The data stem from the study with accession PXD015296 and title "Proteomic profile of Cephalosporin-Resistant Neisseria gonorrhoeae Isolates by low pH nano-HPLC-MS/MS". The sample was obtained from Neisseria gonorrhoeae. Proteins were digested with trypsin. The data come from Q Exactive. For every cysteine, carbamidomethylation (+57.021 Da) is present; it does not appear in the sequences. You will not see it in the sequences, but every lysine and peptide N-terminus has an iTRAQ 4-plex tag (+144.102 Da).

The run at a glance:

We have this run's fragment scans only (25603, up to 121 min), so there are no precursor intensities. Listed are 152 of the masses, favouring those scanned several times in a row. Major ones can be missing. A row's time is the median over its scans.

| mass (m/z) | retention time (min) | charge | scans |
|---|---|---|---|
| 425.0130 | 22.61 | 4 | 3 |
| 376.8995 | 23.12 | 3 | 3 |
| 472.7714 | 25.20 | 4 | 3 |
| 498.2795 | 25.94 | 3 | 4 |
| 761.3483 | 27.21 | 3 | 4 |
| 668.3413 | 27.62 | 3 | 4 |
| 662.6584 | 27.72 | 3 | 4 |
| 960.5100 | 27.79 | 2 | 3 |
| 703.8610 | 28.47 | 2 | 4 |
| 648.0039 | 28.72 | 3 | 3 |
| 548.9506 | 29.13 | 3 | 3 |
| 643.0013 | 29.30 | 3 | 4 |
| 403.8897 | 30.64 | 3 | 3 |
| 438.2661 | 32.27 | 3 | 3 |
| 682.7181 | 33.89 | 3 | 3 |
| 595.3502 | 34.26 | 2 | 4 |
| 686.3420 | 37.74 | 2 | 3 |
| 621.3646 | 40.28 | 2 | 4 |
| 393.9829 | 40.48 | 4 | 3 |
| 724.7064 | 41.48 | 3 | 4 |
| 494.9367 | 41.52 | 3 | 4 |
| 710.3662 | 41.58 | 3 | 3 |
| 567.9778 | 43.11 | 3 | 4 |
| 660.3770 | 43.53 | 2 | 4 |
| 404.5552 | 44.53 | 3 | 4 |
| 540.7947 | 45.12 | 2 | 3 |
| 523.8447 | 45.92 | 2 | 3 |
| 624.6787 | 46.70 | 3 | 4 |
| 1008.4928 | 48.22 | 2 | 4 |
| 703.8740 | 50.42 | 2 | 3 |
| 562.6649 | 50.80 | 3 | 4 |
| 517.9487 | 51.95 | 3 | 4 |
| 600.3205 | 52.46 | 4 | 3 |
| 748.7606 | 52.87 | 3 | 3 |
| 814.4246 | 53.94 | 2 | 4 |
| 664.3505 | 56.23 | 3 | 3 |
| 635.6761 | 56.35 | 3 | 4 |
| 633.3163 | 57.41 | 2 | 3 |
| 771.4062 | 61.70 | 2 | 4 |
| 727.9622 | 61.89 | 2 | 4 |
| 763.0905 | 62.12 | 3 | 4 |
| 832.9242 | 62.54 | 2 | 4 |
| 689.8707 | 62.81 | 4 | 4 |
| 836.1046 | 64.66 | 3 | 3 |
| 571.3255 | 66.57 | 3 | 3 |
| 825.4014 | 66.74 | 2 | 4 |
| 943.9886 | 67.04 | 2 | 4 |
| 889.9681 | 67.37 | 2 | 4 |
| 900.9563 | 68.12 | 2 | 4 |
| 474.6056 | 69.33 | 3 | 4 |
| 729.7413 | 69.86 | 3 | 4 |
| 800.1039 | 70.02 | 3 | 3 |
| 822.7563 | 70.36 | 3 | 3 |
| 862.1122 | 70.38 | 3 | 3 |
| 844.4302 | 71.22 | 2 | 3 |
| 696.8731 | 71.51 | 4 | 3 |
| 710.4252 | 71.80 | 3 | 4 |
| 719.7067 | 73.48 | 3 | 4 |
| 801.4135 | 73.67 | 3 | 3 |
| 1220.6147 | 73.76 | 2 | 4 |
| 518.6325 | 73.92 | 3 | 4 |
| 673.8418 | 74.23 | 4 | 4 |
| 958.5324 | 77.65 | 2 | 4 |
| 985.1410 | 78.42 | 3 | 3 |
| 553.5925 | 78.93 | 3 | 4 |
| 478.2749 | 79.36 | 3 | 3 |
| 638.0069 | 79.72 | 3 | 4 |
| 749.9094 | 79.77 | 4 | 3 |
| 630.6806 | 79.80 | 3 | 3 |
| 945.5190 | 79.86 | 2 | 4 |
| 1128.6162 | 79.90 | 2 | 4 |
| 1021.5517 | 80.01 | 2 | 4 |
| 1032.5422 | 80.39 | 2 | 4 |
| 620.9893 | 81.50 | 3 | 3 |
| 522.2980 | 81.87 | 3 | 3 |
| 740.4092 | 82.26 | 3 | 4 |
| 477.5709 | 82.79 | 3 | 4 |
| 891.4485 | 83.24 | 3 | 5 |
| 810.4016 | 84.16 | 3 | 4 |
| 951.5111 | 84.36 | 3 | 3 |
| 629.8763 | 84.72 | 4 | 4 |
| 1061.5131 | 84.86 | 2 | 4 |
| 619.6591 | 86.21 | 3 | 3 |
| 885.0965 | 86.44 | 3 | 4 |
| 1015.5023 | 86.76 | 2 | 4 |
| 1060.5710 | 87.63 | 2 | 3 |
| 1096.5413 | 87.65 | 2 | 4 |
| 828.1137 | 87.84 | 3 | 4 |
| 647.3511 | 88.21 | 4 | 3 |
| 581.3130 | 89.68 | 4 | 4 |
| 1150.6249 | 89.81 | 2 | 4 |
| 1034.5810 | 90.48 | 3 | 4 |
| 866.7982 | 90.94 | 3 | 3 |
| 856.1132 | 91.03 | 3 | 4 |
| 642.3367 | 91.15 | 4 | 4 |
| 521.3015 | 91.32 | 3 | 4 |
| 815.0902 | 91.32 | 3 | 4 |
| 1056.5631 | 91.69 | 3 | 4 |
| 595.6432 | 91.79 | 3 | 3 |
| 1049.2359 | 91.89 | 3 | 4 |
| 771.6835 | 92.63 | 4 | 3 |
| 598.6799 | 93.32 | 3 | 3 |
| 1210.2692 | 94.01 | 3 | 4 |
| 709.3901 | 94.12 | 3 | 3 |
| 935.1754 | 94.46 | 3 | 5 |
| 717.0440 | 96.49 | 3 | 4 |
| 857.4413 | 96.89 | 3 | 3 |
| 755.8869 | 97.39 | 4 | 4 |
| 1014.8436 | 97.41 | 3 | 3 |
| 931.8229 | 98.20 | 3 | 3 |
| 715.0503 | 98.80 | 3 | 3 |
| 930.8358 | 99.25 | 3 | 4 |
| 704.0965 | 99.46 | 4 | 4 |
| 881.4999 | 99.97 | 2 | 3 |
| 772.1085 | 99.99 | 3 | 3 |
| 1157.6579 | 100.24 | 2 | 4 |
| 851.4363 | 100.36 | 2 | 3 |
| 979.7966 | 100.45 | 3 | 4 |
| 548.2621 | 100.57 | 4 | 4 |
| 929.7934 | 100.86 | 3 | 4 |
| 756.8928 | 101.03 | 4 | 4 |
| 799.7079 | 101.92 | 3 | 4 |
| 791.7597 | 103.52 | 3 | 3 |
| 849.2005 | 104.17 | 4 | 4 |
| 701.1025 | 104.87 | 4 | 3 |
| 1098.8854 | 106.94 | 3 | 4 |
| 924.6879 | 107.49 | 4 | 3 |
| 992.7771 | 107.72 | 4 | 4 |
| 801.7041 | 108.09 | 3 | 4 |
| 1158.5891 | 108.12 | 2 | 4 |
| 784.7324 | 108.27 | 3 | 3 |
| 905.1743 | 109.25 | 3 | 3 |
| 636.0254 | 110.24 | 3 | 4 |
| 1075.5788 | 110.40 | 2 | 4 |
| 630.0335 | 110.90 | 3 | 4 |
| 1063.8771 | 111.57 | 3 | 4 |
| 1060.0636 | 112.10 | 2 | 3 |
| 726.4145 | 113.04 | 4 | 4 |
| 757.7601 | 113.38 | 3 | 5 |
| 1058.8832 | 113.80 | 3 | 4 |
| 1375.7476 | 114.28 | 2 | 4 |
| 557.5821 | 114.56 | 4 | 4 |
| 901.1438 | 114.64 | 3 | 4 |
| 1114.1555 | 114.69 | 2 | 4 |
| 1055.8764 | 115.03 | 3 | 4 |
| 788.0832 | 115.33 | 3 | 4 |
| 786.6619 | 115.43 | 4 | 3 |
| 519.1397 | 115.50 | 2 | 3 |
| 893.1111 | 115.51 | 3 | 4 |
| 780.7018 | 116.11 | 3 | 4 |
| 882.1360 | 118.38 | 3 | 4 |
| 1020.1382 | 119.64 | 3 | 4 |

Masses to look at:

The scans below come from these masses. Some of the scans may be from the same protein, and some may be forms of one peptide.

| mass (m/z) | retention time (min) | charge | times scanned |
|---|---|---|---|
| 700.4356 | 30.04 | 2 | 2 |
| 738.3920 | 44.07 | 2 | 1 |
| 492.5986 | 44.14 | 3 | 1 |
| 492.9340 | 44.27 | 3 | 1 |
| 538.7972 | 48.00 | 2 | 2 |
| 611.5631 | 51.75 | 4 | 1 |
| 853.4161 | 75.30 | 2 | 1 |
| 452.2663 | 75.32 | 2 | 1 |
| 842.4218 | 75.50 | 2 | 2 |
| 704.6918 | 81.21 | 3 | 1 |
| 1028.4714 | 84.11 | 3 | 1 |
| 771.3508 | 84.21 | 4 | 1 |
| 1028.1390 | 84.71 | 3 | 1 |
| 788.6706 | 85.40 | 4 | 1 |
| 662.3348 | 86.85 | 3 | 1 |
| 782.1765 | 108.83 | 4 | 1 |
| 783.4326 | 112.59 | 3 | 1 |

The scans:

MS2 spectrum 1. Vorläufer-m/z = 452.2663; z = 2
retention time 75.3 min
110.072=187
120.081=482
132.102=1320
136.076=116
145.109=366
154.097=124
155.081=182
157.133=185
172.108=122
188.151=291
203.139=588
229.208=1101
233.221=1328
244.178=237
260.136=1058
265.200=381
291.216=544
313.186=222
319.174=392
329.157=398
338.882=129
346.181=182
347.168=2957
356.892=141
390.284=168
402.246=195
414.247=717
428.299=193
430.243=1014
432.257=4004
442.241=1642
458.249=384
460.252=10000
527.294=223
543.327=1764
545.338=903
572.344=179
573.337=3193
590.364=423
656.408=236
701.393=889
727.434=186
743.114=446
Candidate: DSLIQAL
Estimated confidence: 99%
From: Ancillary SecYEG translocon subunit (NGO_0425, O87406)
Annotation:
ion	m/z
y1	132.102
tag ion	145.109
y2	203.139
b1	260.136
y3-H2O	313.186
a2	319.174
b2-H2O	329.157
b2	347.168
a3	432.257
b3-H2O	442.241
b3	460.252
a4	545.338
b4	573.337
b5	701.393

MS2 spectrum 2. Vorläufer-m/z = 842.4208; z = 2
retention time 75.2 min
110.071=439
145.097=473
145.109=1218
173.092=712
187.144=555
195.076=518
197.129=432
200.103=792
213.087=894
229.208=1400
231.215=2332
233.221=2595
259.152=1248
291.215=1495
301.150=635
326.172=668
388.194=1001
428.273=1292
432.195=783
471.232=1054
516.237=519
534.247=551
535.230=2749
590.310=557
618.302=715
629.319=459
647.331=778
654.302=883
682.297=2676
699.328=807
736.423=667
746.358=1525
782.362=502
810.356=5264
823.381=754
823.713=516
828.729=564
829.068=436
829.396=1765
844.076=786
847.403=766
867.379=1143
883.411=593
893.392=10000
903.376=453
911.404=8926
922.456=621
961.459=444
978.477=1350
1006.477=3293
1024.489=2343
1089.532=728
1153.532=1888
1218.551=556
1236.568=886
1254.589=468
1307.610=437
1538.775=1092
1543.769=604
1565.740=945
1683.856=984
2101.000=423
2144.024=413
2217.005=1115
Candidate: NEM[Oxidation]FQTIETAQIV
Estimated confidence: 99%
From: TraL (D5K9J4)
Annotation:
ion	m/z
int. TA-CO	145.097
tag ion	145.109
int. TA	173.092
int. AQ	200.103
b1	259.152
int. TAQ	301.150
b2	388.194
b3-CH4SO	471.232
b3	535.230
b4-CH4SO	618.302
a4	654.302
b4	682.297
b5-CH4SO	746.358
a5	782.362
b5	810.356
b6-CH4SO	847.403
a6	883.411
b6-H2O	893.392
b6	911.404
b7-H2O	1006.477
b7	1024.489
b8-CH4SO	1089.532
b8	1153.532
b9-H2O	1236.568
b9	1254.589
b10-H2O	1307.610

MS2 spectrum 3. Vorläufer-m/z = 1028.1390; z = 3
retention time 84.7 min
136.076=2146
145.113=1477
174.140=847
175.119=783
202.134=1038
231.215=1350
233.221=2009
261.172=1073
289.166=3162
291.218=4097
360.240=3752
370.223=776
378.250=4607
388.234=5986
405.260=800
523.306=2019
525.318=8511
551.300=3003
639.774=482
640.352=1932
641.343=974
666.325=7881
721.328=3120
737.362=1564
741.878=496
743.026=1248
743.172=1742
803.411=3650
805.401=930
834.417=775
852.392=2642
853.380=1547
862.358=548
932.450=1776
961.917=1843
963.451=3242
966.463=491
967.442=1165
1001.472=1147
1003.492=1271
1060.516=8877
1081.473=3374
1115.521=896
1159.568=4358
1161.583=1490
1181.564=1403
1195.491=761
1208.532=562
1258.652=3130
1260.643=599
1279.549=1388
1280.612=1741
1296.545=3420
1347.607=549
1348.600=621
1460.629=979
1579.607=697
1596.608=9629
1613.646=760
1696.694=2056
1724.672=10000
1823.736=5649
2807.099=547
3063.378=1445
Candidate: GSVYDADHDNTYDQVVVGAEYDFSK
Estimated confidence: 99%
From: Porin (porB, Q9RF85)
Annotation:
ion	m/z
immonium Y	136.076
a1	174.140
b1	202.134
a2	261.172
b2	289.166
y1	291.218
a3	360.240
b3-H2O	370.223
y2	378.250
b3	388.234
a4	523.306
y3	525.318
b4	551.300
y4	640.352
b5	666.325
b6	737.362
y5	803.411
b7	852.392
y6	932.450
y7	1003.492
y8	1060.516
y9	1159.568
y10	1258.652
b22^2	1279.549

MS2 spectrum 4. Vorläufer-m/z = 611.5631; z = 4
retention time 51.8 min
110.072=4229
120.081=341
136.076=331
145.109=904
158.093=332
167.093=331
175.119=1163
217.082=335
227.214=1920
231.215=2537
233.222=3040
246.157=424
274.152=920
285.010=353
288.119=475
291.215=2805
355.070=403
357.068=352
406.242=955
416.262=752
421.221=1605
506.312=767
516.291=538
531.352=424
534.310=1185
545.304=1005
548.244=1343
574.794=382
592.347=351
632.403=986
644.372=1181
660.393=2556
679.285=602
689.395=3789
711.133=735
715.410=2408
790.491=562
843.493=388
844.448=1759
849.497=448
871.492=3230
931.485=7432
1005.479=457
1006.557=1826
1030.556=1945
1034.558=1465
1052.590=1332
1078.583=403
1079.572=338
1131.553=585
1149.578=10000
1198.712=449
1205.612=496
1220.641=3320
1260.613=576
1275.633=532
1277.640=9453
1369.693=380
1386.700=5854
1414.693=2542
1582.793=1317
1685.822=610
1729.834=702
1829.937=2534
Candidate: none found

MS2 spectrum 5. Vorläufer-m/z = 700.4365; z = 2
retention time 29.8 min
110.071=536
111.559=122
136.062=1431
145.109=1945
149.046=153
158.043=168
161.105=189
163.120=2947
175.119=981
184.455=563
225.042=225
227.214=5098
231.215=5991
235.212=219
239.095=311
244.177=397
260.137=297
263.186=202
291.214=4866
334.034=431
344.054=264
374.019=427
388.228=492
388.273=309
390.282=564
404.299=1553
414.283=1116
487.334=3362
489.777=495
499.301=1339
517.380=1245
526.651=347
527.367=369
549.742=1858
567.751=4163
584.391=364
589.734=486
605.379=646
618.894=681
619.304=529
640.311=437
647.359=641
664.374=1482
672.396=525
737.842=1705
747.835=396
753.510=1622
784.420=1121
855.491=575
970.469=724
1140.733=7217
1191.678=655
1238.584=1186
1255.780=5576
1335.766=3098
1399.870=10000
Candidate: no confident match

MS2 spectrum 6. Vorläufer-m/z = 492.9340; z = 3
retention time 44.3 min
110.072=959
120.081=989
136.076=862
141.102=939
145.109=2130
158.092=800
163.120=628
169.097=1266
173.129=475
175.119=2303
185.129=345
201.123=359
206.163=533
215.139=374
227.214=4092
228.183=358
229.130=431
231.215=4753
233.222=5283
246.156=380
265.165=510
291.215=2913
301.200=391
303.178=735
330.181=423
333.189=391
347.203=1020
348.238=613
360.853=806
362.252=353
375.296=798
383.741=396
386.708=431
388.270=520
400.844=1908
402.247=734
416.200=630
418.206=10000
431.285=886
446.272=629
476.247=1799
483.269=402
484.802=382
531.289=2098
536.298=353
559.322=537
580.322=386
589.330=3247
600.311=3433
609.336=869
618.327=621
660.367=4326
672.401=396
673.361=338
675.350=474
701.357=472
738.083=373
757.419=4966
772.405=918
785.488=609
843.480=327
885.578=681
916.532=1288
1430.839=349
Candidate: ASDISTPALETAR isolated at M+1
Estimated confidence: 99%
From: Release factor glutamine methyltransferase (prmC, Q5F5B4)
Annotation:
ion	m/z
int. PA-CO	141.102
tag ion	145.109
y1-NH3	158.092
int. PA	169.097
int. IS-CO	173.129
y1	175.119
int. AL	185.129
int. IS	201.123
y2-NH3	229.130
y2	246.156
b2	303.178
y3	347.203
b3	418.206
y4	476.247
b4	531.289
y5	589.330
b5-H2O	600.311
b5	618.327
y6	660.367
b6-H2O	701.357
y7	757.419

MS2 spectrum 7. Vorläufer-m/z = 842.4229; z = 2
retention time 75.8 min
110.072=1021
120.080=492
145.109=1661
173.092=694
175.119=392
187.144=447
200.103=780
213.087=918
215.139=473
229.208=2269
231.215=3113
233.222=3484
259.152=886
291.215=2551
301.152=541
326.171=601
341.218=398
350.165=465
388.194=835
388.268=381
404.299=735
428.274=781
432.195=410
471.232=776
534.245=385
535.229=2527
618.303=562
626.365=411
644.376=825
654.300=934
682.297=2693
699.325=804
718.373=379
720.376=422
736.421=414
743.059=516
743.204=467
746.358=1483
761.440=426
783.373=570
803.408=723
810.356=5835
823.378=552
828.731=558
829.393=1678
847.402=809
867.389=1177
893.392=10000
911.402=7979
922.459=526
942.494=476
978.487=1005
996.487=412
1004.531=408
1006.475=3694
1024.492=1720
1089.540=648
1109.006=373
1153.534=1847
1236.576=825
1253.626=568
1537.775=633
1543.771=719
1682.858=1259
The same precursor as scan 2. Shared peaks include that scan's b1, b2, b3, b4, b5, b6, b7 and b8.
Candidate: NEM[Oxidation]FQTIETAQIV
Estimated confidence: 99%
From: TraL (D5K9J4)
Annotation:
ion	m/z
immonium F	120.080
tag ion	145.109
int. TA	173.092
int. TI-CO	187.144
int. AQ	200.103
int. TI	215.139
b1	259.152
int. TAQ	301.152
y3-H2O	341.218
b2	388.194
b3-CH4SO	471.232
b3	535.229
b4-CH4SO	618.303
a4	654.300
b4	682.297
b5-CH4SO	746.358
b5	810.356
b6-CH4SO	847.402
b6-H2O	893.392
b6	911.402
a7	996.487
b7-H2O	1006.475
b7	1024.492
b8	1153.534
b9-H2O	1236.576

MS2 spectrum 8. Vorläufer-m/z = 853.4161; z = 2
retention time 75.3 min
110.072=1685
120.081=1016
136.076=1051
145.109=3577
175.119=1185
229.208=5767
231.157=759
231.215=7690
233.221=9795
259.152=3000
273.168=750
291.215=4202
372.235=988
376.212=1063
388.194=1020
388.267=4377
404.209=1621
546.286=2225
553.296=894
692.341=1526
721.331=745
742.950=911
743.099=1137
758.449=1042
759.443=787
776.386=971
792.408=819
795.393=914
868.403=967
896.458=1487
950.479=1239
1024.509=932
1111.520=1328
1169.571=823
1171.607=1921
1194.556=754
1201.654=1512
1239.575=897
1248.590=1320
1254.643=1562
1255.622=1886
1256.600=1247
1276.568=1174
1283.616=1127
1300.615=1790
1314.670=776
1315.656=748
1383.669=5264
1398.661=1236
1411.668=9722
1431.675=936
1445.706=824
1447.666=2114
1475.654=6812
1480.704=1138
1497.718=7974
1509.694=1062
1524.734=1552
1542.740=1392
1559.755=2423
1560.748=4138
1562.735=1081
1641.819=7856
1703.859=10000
Candidate: unassigned

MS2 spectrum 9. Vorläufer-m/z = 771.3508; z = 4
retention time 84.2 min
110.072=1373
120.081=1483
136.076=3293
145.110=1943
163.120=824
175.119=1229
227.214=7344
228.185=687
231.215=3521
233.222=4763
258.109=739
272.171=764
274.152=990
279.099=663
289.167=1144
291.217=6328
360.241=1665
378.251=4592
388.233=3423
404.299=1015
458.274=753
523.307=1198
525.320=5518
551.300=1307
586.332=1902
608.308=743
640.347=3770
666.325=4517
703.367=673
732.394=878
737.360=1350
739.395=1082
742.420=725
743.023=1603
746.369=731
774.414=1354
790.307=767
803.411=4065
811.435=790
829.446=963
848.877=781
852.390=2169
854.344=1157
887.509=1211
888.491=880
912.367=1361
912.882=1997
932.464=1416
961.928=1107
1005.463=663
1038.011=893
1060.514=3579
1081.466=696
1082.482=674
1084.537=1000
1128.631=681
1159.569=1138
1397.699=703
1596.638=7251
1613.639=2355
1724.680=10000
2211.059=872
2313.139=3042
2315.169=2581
The same neutral mass as scan 3, at another charge and at about the same time. Shared peaks include that scan's y1, y2, y3, y4, y5, y6, y8 and y9.
Candidate: GSVYDADHDNTYDQVVVGAEYDFSK
Estimated confidence: 90%
From: Porin (porB, Q9RF85)
Annotation:
ion	m/z
immonium H	110.072
immonium F	120.081
immonium Y	136.076
tag ion	145.110
int. GAE	258.109
int. YD	279.099
b2	289.167
y1	291.217
a3	360.241
y2	378.251
b3	388.233
a4	523.307
y3	525.320
b4	551.300
y4	640.347
b5	666.325
b6	737.360
y5	803.411
b7	852.390
b14-H2O^2	854.344
y6	932.464
y8	1060.514
y9	1159.569

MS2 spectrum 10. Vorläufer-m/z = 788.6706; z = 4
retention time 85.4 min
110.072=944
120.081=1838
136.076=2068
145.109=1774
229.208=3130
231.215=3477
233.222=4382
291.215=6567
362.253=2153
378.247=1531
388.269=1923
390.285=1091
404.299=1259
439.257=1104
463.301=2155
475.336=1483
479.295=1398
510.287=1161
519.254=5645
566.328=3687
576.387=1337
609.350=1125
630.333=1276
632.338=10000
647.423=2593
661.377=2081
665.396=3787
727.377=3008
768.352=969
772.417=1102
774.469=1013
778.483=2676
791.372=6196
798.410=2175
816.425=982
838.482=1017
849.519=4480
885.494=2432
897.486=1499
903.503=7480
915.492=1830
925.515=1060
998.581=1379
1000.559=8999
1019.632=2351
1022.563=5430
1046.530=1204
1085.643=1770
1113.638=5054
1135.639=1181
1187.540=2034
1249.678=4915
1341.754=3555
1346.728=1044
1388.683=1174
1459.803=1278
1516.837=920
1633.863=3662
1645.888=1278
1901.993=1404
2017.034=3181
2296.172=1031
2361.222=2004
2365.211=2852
Candidate: VEHVYLLHNPLGEQENIPSYAEALK
Estimated confidence: 98%
From: Conjugal transfer protein (E8M63_10020, A0A1D3FFM4)
Annotation:
ion	m/z
immonium H	110.072
immonium Y	136.076
tag ion	145.109
y1	291.215
y2	404.299
y3	475.336
b3	510.287
b4	609.350
b5	772.417
y6	838.482
b6	885.494
y7	925.515
b7	998.581
y8	1022.563
b8	1135.639
b9	1249.678
b10	1346.728
b11	1459.803
b12	1516.837
b13	1645.888
b16	2017.034
b19-H2O	2296.172

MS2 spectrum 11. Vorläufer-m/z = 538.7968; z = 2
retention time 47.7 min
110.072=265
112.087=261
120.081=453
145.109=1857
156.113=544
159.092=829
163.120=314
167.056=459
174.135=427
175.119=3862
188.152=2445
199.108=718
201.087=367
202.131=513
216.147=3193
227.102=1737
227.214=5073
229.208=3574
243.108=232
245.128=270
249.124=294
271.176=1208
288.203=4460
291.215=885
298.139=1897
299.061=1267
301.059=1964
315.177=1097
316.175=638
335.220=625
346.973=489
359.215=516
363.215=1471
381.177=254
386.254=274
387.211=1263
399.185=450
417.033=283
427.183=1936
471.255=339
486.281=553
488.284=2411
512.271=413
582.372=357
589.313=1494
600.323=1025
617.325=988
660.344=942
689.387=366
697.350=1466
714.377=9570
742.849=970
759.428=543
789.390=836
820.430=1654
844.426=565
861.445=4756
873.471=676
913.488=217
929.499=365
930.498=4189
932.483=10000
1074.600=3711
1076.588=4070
Candidate: AFPEAELR
Estimated confidence: 99%
From: Proline iminopeptidase (pip, P42786)
Annotation:
ion	m/z
immonium R-NH3	112.087
immonium F	120.081
tag ion	145.109
y1	175.119
a1	188.152
int. PE-CO	199.108
int. EA	201.087
b1	216.147
int. PE	227.102
int. FP	245.128
y2-NH3	271.176
y2	288.203
int. PEA	298.139
a2	335.220
b2	363.215
int. PEAE	427.183
y4-NH3	471.255
y4	488.284
b4	589.313
y5	617.325
b5	660.344
y6-NH3	697.350
y6	714.377
b6	789.390
y7-NH3	844.426
y7	861.445
p	1076.588

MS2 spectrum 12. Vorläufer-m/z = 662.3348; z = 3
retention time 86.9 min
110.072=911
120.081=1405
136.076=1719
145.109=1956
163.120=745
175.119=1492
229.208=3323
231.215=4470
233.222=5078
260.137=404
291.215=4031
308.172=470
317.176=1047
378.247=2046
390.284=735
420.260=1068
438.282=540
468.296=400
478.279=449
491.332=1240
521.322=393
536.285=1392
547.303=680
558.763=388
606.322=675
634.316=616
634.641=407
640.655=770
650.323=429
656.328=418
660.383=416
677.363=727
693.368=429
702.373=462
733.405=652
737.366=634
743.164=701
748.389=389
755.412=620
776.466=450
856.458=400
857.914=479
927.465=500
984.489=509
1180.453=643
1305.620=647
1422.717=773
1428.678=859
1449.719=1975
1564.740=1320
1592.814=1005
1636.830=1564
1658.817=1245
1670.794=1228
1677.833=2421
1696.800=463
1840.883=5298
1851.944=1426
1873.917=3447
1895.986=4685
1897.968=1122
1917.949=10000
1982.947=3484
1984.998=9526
Candidate: no confident match

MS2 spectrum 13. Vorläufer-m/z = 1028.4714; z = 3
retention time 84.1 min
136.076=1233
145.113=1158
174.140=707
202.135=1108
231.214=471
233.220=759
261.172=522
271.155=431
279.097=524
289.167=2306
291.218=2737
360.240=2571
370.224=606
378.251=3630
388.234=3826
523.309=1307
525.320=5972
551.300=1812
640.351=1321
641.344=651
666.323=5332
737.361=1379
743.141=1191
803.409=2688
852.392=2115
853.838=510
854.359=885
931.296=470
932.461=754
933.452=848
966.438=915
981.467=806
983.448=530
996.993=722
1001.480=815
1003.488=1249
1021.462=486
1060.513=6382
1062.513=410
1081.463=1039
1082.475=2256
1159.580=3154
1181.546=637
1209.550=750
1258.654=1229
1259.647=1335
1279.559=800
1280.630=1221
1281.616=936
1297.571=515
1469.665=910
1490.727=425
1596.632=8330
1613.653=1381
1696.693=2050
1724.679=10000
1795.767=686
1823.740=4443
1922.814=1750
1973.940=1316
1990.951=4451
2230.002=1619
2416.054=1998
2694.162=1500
Relative to scan 3, the neutral mass is about 1.00 Da heavier. The peaks in common include that scan's y3, y4, y5, y6, y7, y8, y9 and y10.
Candidate: GSVYDADHDN[Deamidated]TYDQVVVGAEYDFSK
Estimated confidence: 70%
Lower-ranked matches: GSVYDADHDNTYDQ[Deamidated]VVVGAEYDFSK, probability 15%; GSVYDADHDNTYDQVVVGAEYDFSK isolated at M+1, probability 5%
From: Porin (porB, Q9RF85)
Annotation for the first candidate:
ion	m/z
immonium Y	136.076
a1	174.140
b1	202.135
a2	261.172
b2-H2O	271.155
b2	289.167
y1	291.218
a3	360.240
b3-H2O	370.224
y2	378.251
b3	388.234
y3	525.320
b4	551.300
y4	640.351
b5	666.323
b6	737.361
y5	803.409
b7	852.392
y6	932.461
y16-H2O^2	981.467
y7	1003.488
y8	1060.513
y9	1159.580
y20^2	1209.550
y10	1258.654
y10 iso1	1259.647

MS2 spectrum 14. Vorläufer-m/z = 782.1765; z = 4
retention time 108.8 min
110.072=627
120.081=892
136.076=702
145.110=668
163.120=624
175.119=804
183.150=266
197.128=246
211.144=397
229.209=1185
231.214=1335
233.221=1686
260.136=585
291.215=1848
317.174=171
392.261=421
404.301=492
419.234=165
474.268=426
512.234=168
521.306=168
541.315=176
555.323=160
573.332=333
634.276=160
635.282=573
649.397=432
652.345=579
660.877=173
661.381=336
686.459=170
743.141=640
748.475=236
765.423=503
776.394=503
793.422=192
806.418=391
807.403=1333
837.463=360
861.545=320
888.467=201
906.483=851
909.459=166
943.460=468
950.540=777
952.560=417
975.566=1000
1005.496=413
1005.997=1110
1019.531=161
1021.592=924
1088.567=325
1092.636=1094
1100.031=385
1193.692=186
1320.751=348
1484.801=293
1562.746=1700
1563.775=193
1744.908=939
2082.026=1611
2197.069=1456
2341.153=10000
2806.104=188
Candidate: KYDAALAALDTPVEADFAPLLMETK
Estimated confidence: 99%
From: Ancillary SecYEG translocon subunit (NGO_0425, O87406)
Annotation:
ion	m/z
immonium F	120.081
immonium Y	136.076
tag ion	145.110
y1	291.215
y2	392.261
b5^2	419.234
int. PVEAD	512.234
y3	521.306
y4	652.345
b10^2	660.877
y5	765.423
b5	837.463
b6	950.540
y7	975.566
b7	1021.592
y19^2	1088.567
b8	1092.636
y9	1193.692
b10	1320.751

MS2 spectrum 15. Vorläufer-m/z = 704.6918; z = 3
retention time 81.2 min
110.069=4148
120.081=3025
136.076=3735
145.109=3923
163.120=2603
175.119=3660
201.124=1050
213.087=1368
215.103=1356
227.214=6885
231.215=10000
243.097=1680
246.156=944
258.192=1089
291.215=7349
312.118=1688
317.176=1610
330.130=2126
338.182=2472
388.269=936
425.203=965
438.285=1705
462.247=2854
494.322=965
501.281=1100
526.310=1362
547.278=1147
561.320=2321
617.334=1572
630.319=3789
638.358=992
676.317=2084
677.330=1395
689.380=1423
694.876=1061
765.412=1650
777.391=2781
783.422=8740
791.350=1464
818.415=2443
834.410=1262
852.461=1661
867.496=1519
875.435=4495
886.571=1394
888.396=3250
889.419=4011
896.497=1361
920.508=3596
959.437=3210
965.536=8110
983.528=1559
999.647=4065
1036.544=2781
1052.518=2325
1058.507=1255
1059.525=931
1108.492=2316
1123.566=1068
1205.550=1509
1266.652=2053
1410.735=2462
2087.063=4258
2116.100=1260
Candidate: LVHSSDLSAVAPDEWWR
Estimated confidence: 99%
From: Conjugal transfer protein (E8M63_10020, A0A1D3FFM4)
Annotation:
ion	m/z
immonium H	110.069
tag ion	145.109
y1	175.119
b1	258.192
b3	494.322
y3	547.278
y4	676.317
y5	791.350
y6	888.396
b7	896.497
y7	959.437
b8	983.528
b9-H2O	1036.544
y8	1058.507

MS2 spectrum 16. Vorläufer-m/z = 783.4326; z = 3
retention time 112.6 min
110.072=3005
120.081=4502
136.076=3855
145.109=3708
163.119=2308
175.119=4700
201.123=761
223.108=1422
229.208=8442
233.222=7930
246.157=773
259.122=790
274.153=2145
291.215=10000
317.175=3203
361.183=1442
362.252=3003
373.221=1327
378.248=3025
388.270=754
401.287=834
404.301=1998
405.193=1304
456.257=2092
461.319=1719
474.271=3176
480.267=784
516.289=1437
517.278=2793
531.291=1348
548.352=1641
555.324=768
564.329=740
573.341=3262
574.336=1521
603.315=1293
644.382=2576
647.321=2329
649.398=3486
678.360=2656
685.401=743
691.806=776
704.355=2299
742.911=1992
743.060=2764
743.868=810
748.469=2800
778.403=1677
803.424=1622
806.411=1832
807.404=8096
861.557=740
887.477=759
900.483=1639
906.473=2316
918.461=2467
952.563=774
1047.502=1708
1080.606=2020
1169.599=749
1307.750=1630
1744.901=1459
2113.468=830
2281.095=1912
Candidate: unknown

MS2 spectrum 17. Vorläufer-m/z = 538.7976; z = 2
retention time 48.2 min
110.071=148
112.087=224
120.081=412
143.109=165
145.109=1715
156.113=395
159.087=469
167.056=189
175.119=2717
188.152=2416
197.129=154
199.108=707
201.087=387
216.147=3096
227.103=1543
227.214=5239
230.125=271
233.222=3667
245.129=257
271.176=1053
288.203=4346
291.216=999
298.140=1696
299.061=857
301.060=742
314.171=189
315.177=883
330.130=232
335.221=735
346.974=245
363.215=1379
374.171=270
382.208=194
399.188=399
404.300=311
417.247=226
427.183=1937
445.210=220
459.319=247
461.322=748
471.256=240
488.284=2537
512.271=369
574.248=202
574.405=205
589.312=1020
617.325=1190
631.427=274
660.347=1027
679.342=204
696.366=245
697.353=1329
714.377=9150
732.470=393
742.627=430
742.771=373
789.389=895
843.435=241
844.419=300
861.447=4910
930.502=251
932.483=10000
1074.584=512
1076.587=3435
Same precursor as scan 11. Shared peaks include that scan's b5, b6, y1, y2, y4, y5, y6 and y7.
Candidate: AFPEAELR
Estimated confidence: 99%
From: Proline iminopeptidase (pip, P42786)
Annotation:
ion	m/z
immonium R-NH3	112.087
immonium F	120.081
tag ion	145.109
y1	175.119
a1	188.152
int. PE-CO	199.108
int. EA	201.087
b1	216.147
int. PE	227.103
int. FP	245.129
y2-NH3	271.176
y2	288.203
int. PEA	298.140
int. AEL	314.171
int. EAE	330.130
a2	335.221
b2	363.215
int. FPE	374.171
y3	417.247
int. PEAE	427.183
int. FPEA	445.210
y4-NH3	471.256
y4	488.284
b4	589.312
y5	617.325
b5	660.347
y6-H2O	696.366
y6-NH3	697.353
y6	714.377
b6	789.389
y7-H2O	843.435
y7-NH3	844.419
y7	861.447
p	1076.587

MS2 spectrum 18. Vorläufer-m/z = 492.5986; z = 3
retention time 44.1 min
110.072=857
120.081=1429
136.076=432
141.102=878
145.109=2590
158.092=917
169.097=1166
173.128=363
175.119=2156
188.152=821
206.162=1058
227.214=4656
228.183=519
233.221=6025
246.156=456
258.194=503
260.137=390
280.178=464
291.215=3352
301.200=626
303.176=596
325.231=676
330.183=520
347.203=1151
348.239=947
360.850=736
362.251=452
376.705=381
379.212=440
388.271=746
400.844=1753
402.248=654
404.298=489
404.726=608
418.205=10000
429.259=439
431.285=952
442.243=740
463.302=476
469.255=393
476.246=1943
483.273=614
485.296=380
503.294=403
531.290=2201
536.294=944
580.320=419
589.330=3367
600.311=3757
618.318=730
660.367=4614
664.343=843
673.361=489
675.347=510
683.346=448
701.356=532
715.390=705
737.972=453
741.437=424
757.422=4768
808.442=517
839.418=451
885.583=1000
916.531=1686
Candidate: ASDISTPALETAR
Estimated confidence: 99%
From: Release factor glutamine methyltransferase (prmC, Q5F5B4)
Annotation:
ion	m/z
int. PA-CO	141.102
tag ion	145.109
y1-NH3	158.092
int. PA	169.097
y1	175.119
a1	188.152
y2	246.156
b2	303.176
y3	347.203
y7^2	379.212
b3	418.205
y4	476.246
a4	503.294
b4	531.290
y5	589.330
b5-H2O	600.311
b5	618.318
y6	660.367
b6-H2O	701.356
y7	757.422

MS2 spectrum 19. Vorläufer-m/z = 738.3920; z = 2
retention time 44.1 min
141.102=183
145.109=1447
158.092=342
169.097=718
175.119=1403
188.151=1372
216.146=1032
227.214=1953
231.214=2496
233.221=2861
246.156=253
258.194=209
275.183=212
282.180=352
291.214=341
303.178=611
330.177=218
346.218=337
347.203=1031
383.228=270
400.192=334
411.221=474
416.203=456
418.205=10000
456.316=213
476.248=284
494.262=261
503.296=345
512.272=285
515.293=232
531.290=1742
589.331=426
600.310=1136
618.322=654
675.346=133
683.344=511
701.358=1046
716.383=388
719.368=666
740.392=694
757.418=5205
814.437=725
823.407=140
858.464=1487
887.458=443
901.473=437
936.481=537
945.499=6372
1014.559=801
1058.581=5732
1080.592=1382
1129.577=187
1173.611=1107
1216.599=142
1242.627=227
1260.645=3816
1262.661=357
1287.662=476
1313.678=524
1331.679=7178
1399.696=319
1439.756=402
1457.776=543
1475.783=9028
Same neutral mass as scan 18, in a different charge state and at about the same time. Shared peaks include scan 18's b4, b5, y1, y2, y3, y4, y5 and y7.
Candidate: ASDISTPALETAR
Estimated confidence: 99%
From: Release factor glutamine methyltransferase (prmC, Q5F5B4)
Annotation:
ion	m/z
int. PA-CO	141.102
tag ion	145.109
y1-NH3	158.092
int. PA	169.097
y1	175.119
a1	188.151
b1	216.146
y2	246.156
a2	275.183
int. PAL	282.180
b2	303.178
y3-NH3	330.177
y3	347.203
int. TPAL	383.228
b3-H2O	400.192
int. PALE	411.221
b3	418.205
y4	476.248
a4	503.296
int. PALET	512.272
b4	531.290
y5	589.331
b5-H2O	600.310
b5	618.322
b6-H2O	701.358
b6	719.368
y7-NH3	740.392
y7	757.418
y8	858.464
b8	887.458
y9	945.499
y10	1058.581
b10	1129.577
y11	1173.611
y12-H2O	1242.627
y12	1260.645
p	1475.783

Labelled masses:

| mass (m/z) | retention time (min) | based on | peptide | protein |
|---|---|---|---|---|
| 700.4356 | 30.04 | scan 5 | not assigned | - |
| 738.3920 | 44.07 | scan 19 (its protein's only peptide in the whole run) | ASDISTPALETAR | prmC (rests on one peptide) |
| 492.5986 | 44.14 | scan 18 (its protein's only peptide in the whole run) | ASDISTPALETAR | prmC (rests on one peptide) |
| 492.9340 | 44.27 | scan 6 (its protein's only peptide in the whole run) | ASDISTPALETAR isolated at M+1 | prmC (rests on one peptide) |
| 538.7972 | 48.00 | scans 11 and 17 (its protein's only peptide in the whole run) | AFPEAELR | pip (rests on one peptide) |
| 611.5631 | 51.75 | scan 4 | not assigned | - |
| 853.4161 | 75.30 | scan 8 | not assigned | - |
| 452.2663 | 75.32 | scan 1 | DSLIQAL | NGO_0425 |
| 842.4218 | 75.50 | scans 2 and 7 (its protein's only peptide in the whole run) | NEM[Oxidation]FQTIETAQIV | TraL (D5K9J4) (rests on one peptide) |
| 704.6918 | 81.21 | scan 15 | LVHSSDLSAVAPDEWWR | Conjugal transfer protein (A0A1D3FFM4) |
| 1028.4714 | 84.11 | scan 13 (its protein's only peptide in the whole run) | GSVYDADHDN[Deamidated]TYDQVVVGAEYDFSK (uncertain) | porB (rests on one peptide) |
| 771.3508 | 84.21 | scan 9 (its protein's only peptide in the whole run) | GSVYDADHDNTYDQVVVGAEYDFSK | porB (rests on one peptide) |
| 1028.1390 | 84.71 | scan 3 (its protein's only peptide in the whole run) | GSVYDADHDNTYDQVVVGAEYDFSK | porB (rests on one peptide) |
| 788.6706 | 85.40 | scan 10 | VEHVYLLHNPLGEQENIPSYAEALK | Conjugal transfer protein (A0A1D3FFM4) |
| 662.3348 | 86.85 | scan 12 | not assigned | - |
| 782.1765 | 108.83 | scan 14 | KYDAALAALDTPVEADFAPLLMETK | NGO_0425 |
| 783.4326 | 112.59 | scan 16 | not assigned | - |

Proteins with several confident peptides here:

- Scans 1 and 14: 2 peptides of Ancillary SecYEG translocon subunit (NGO_0425, O87406). These scans cover residues 123-129 and 143-167 of its 209 residues.
- Scans 10 and 15: 2 peptides of Conjugal transfer protein (E8M63_10020, A0A1D3FFM4). These scans cover residues 144-160 and 331-355 of its 365 residues.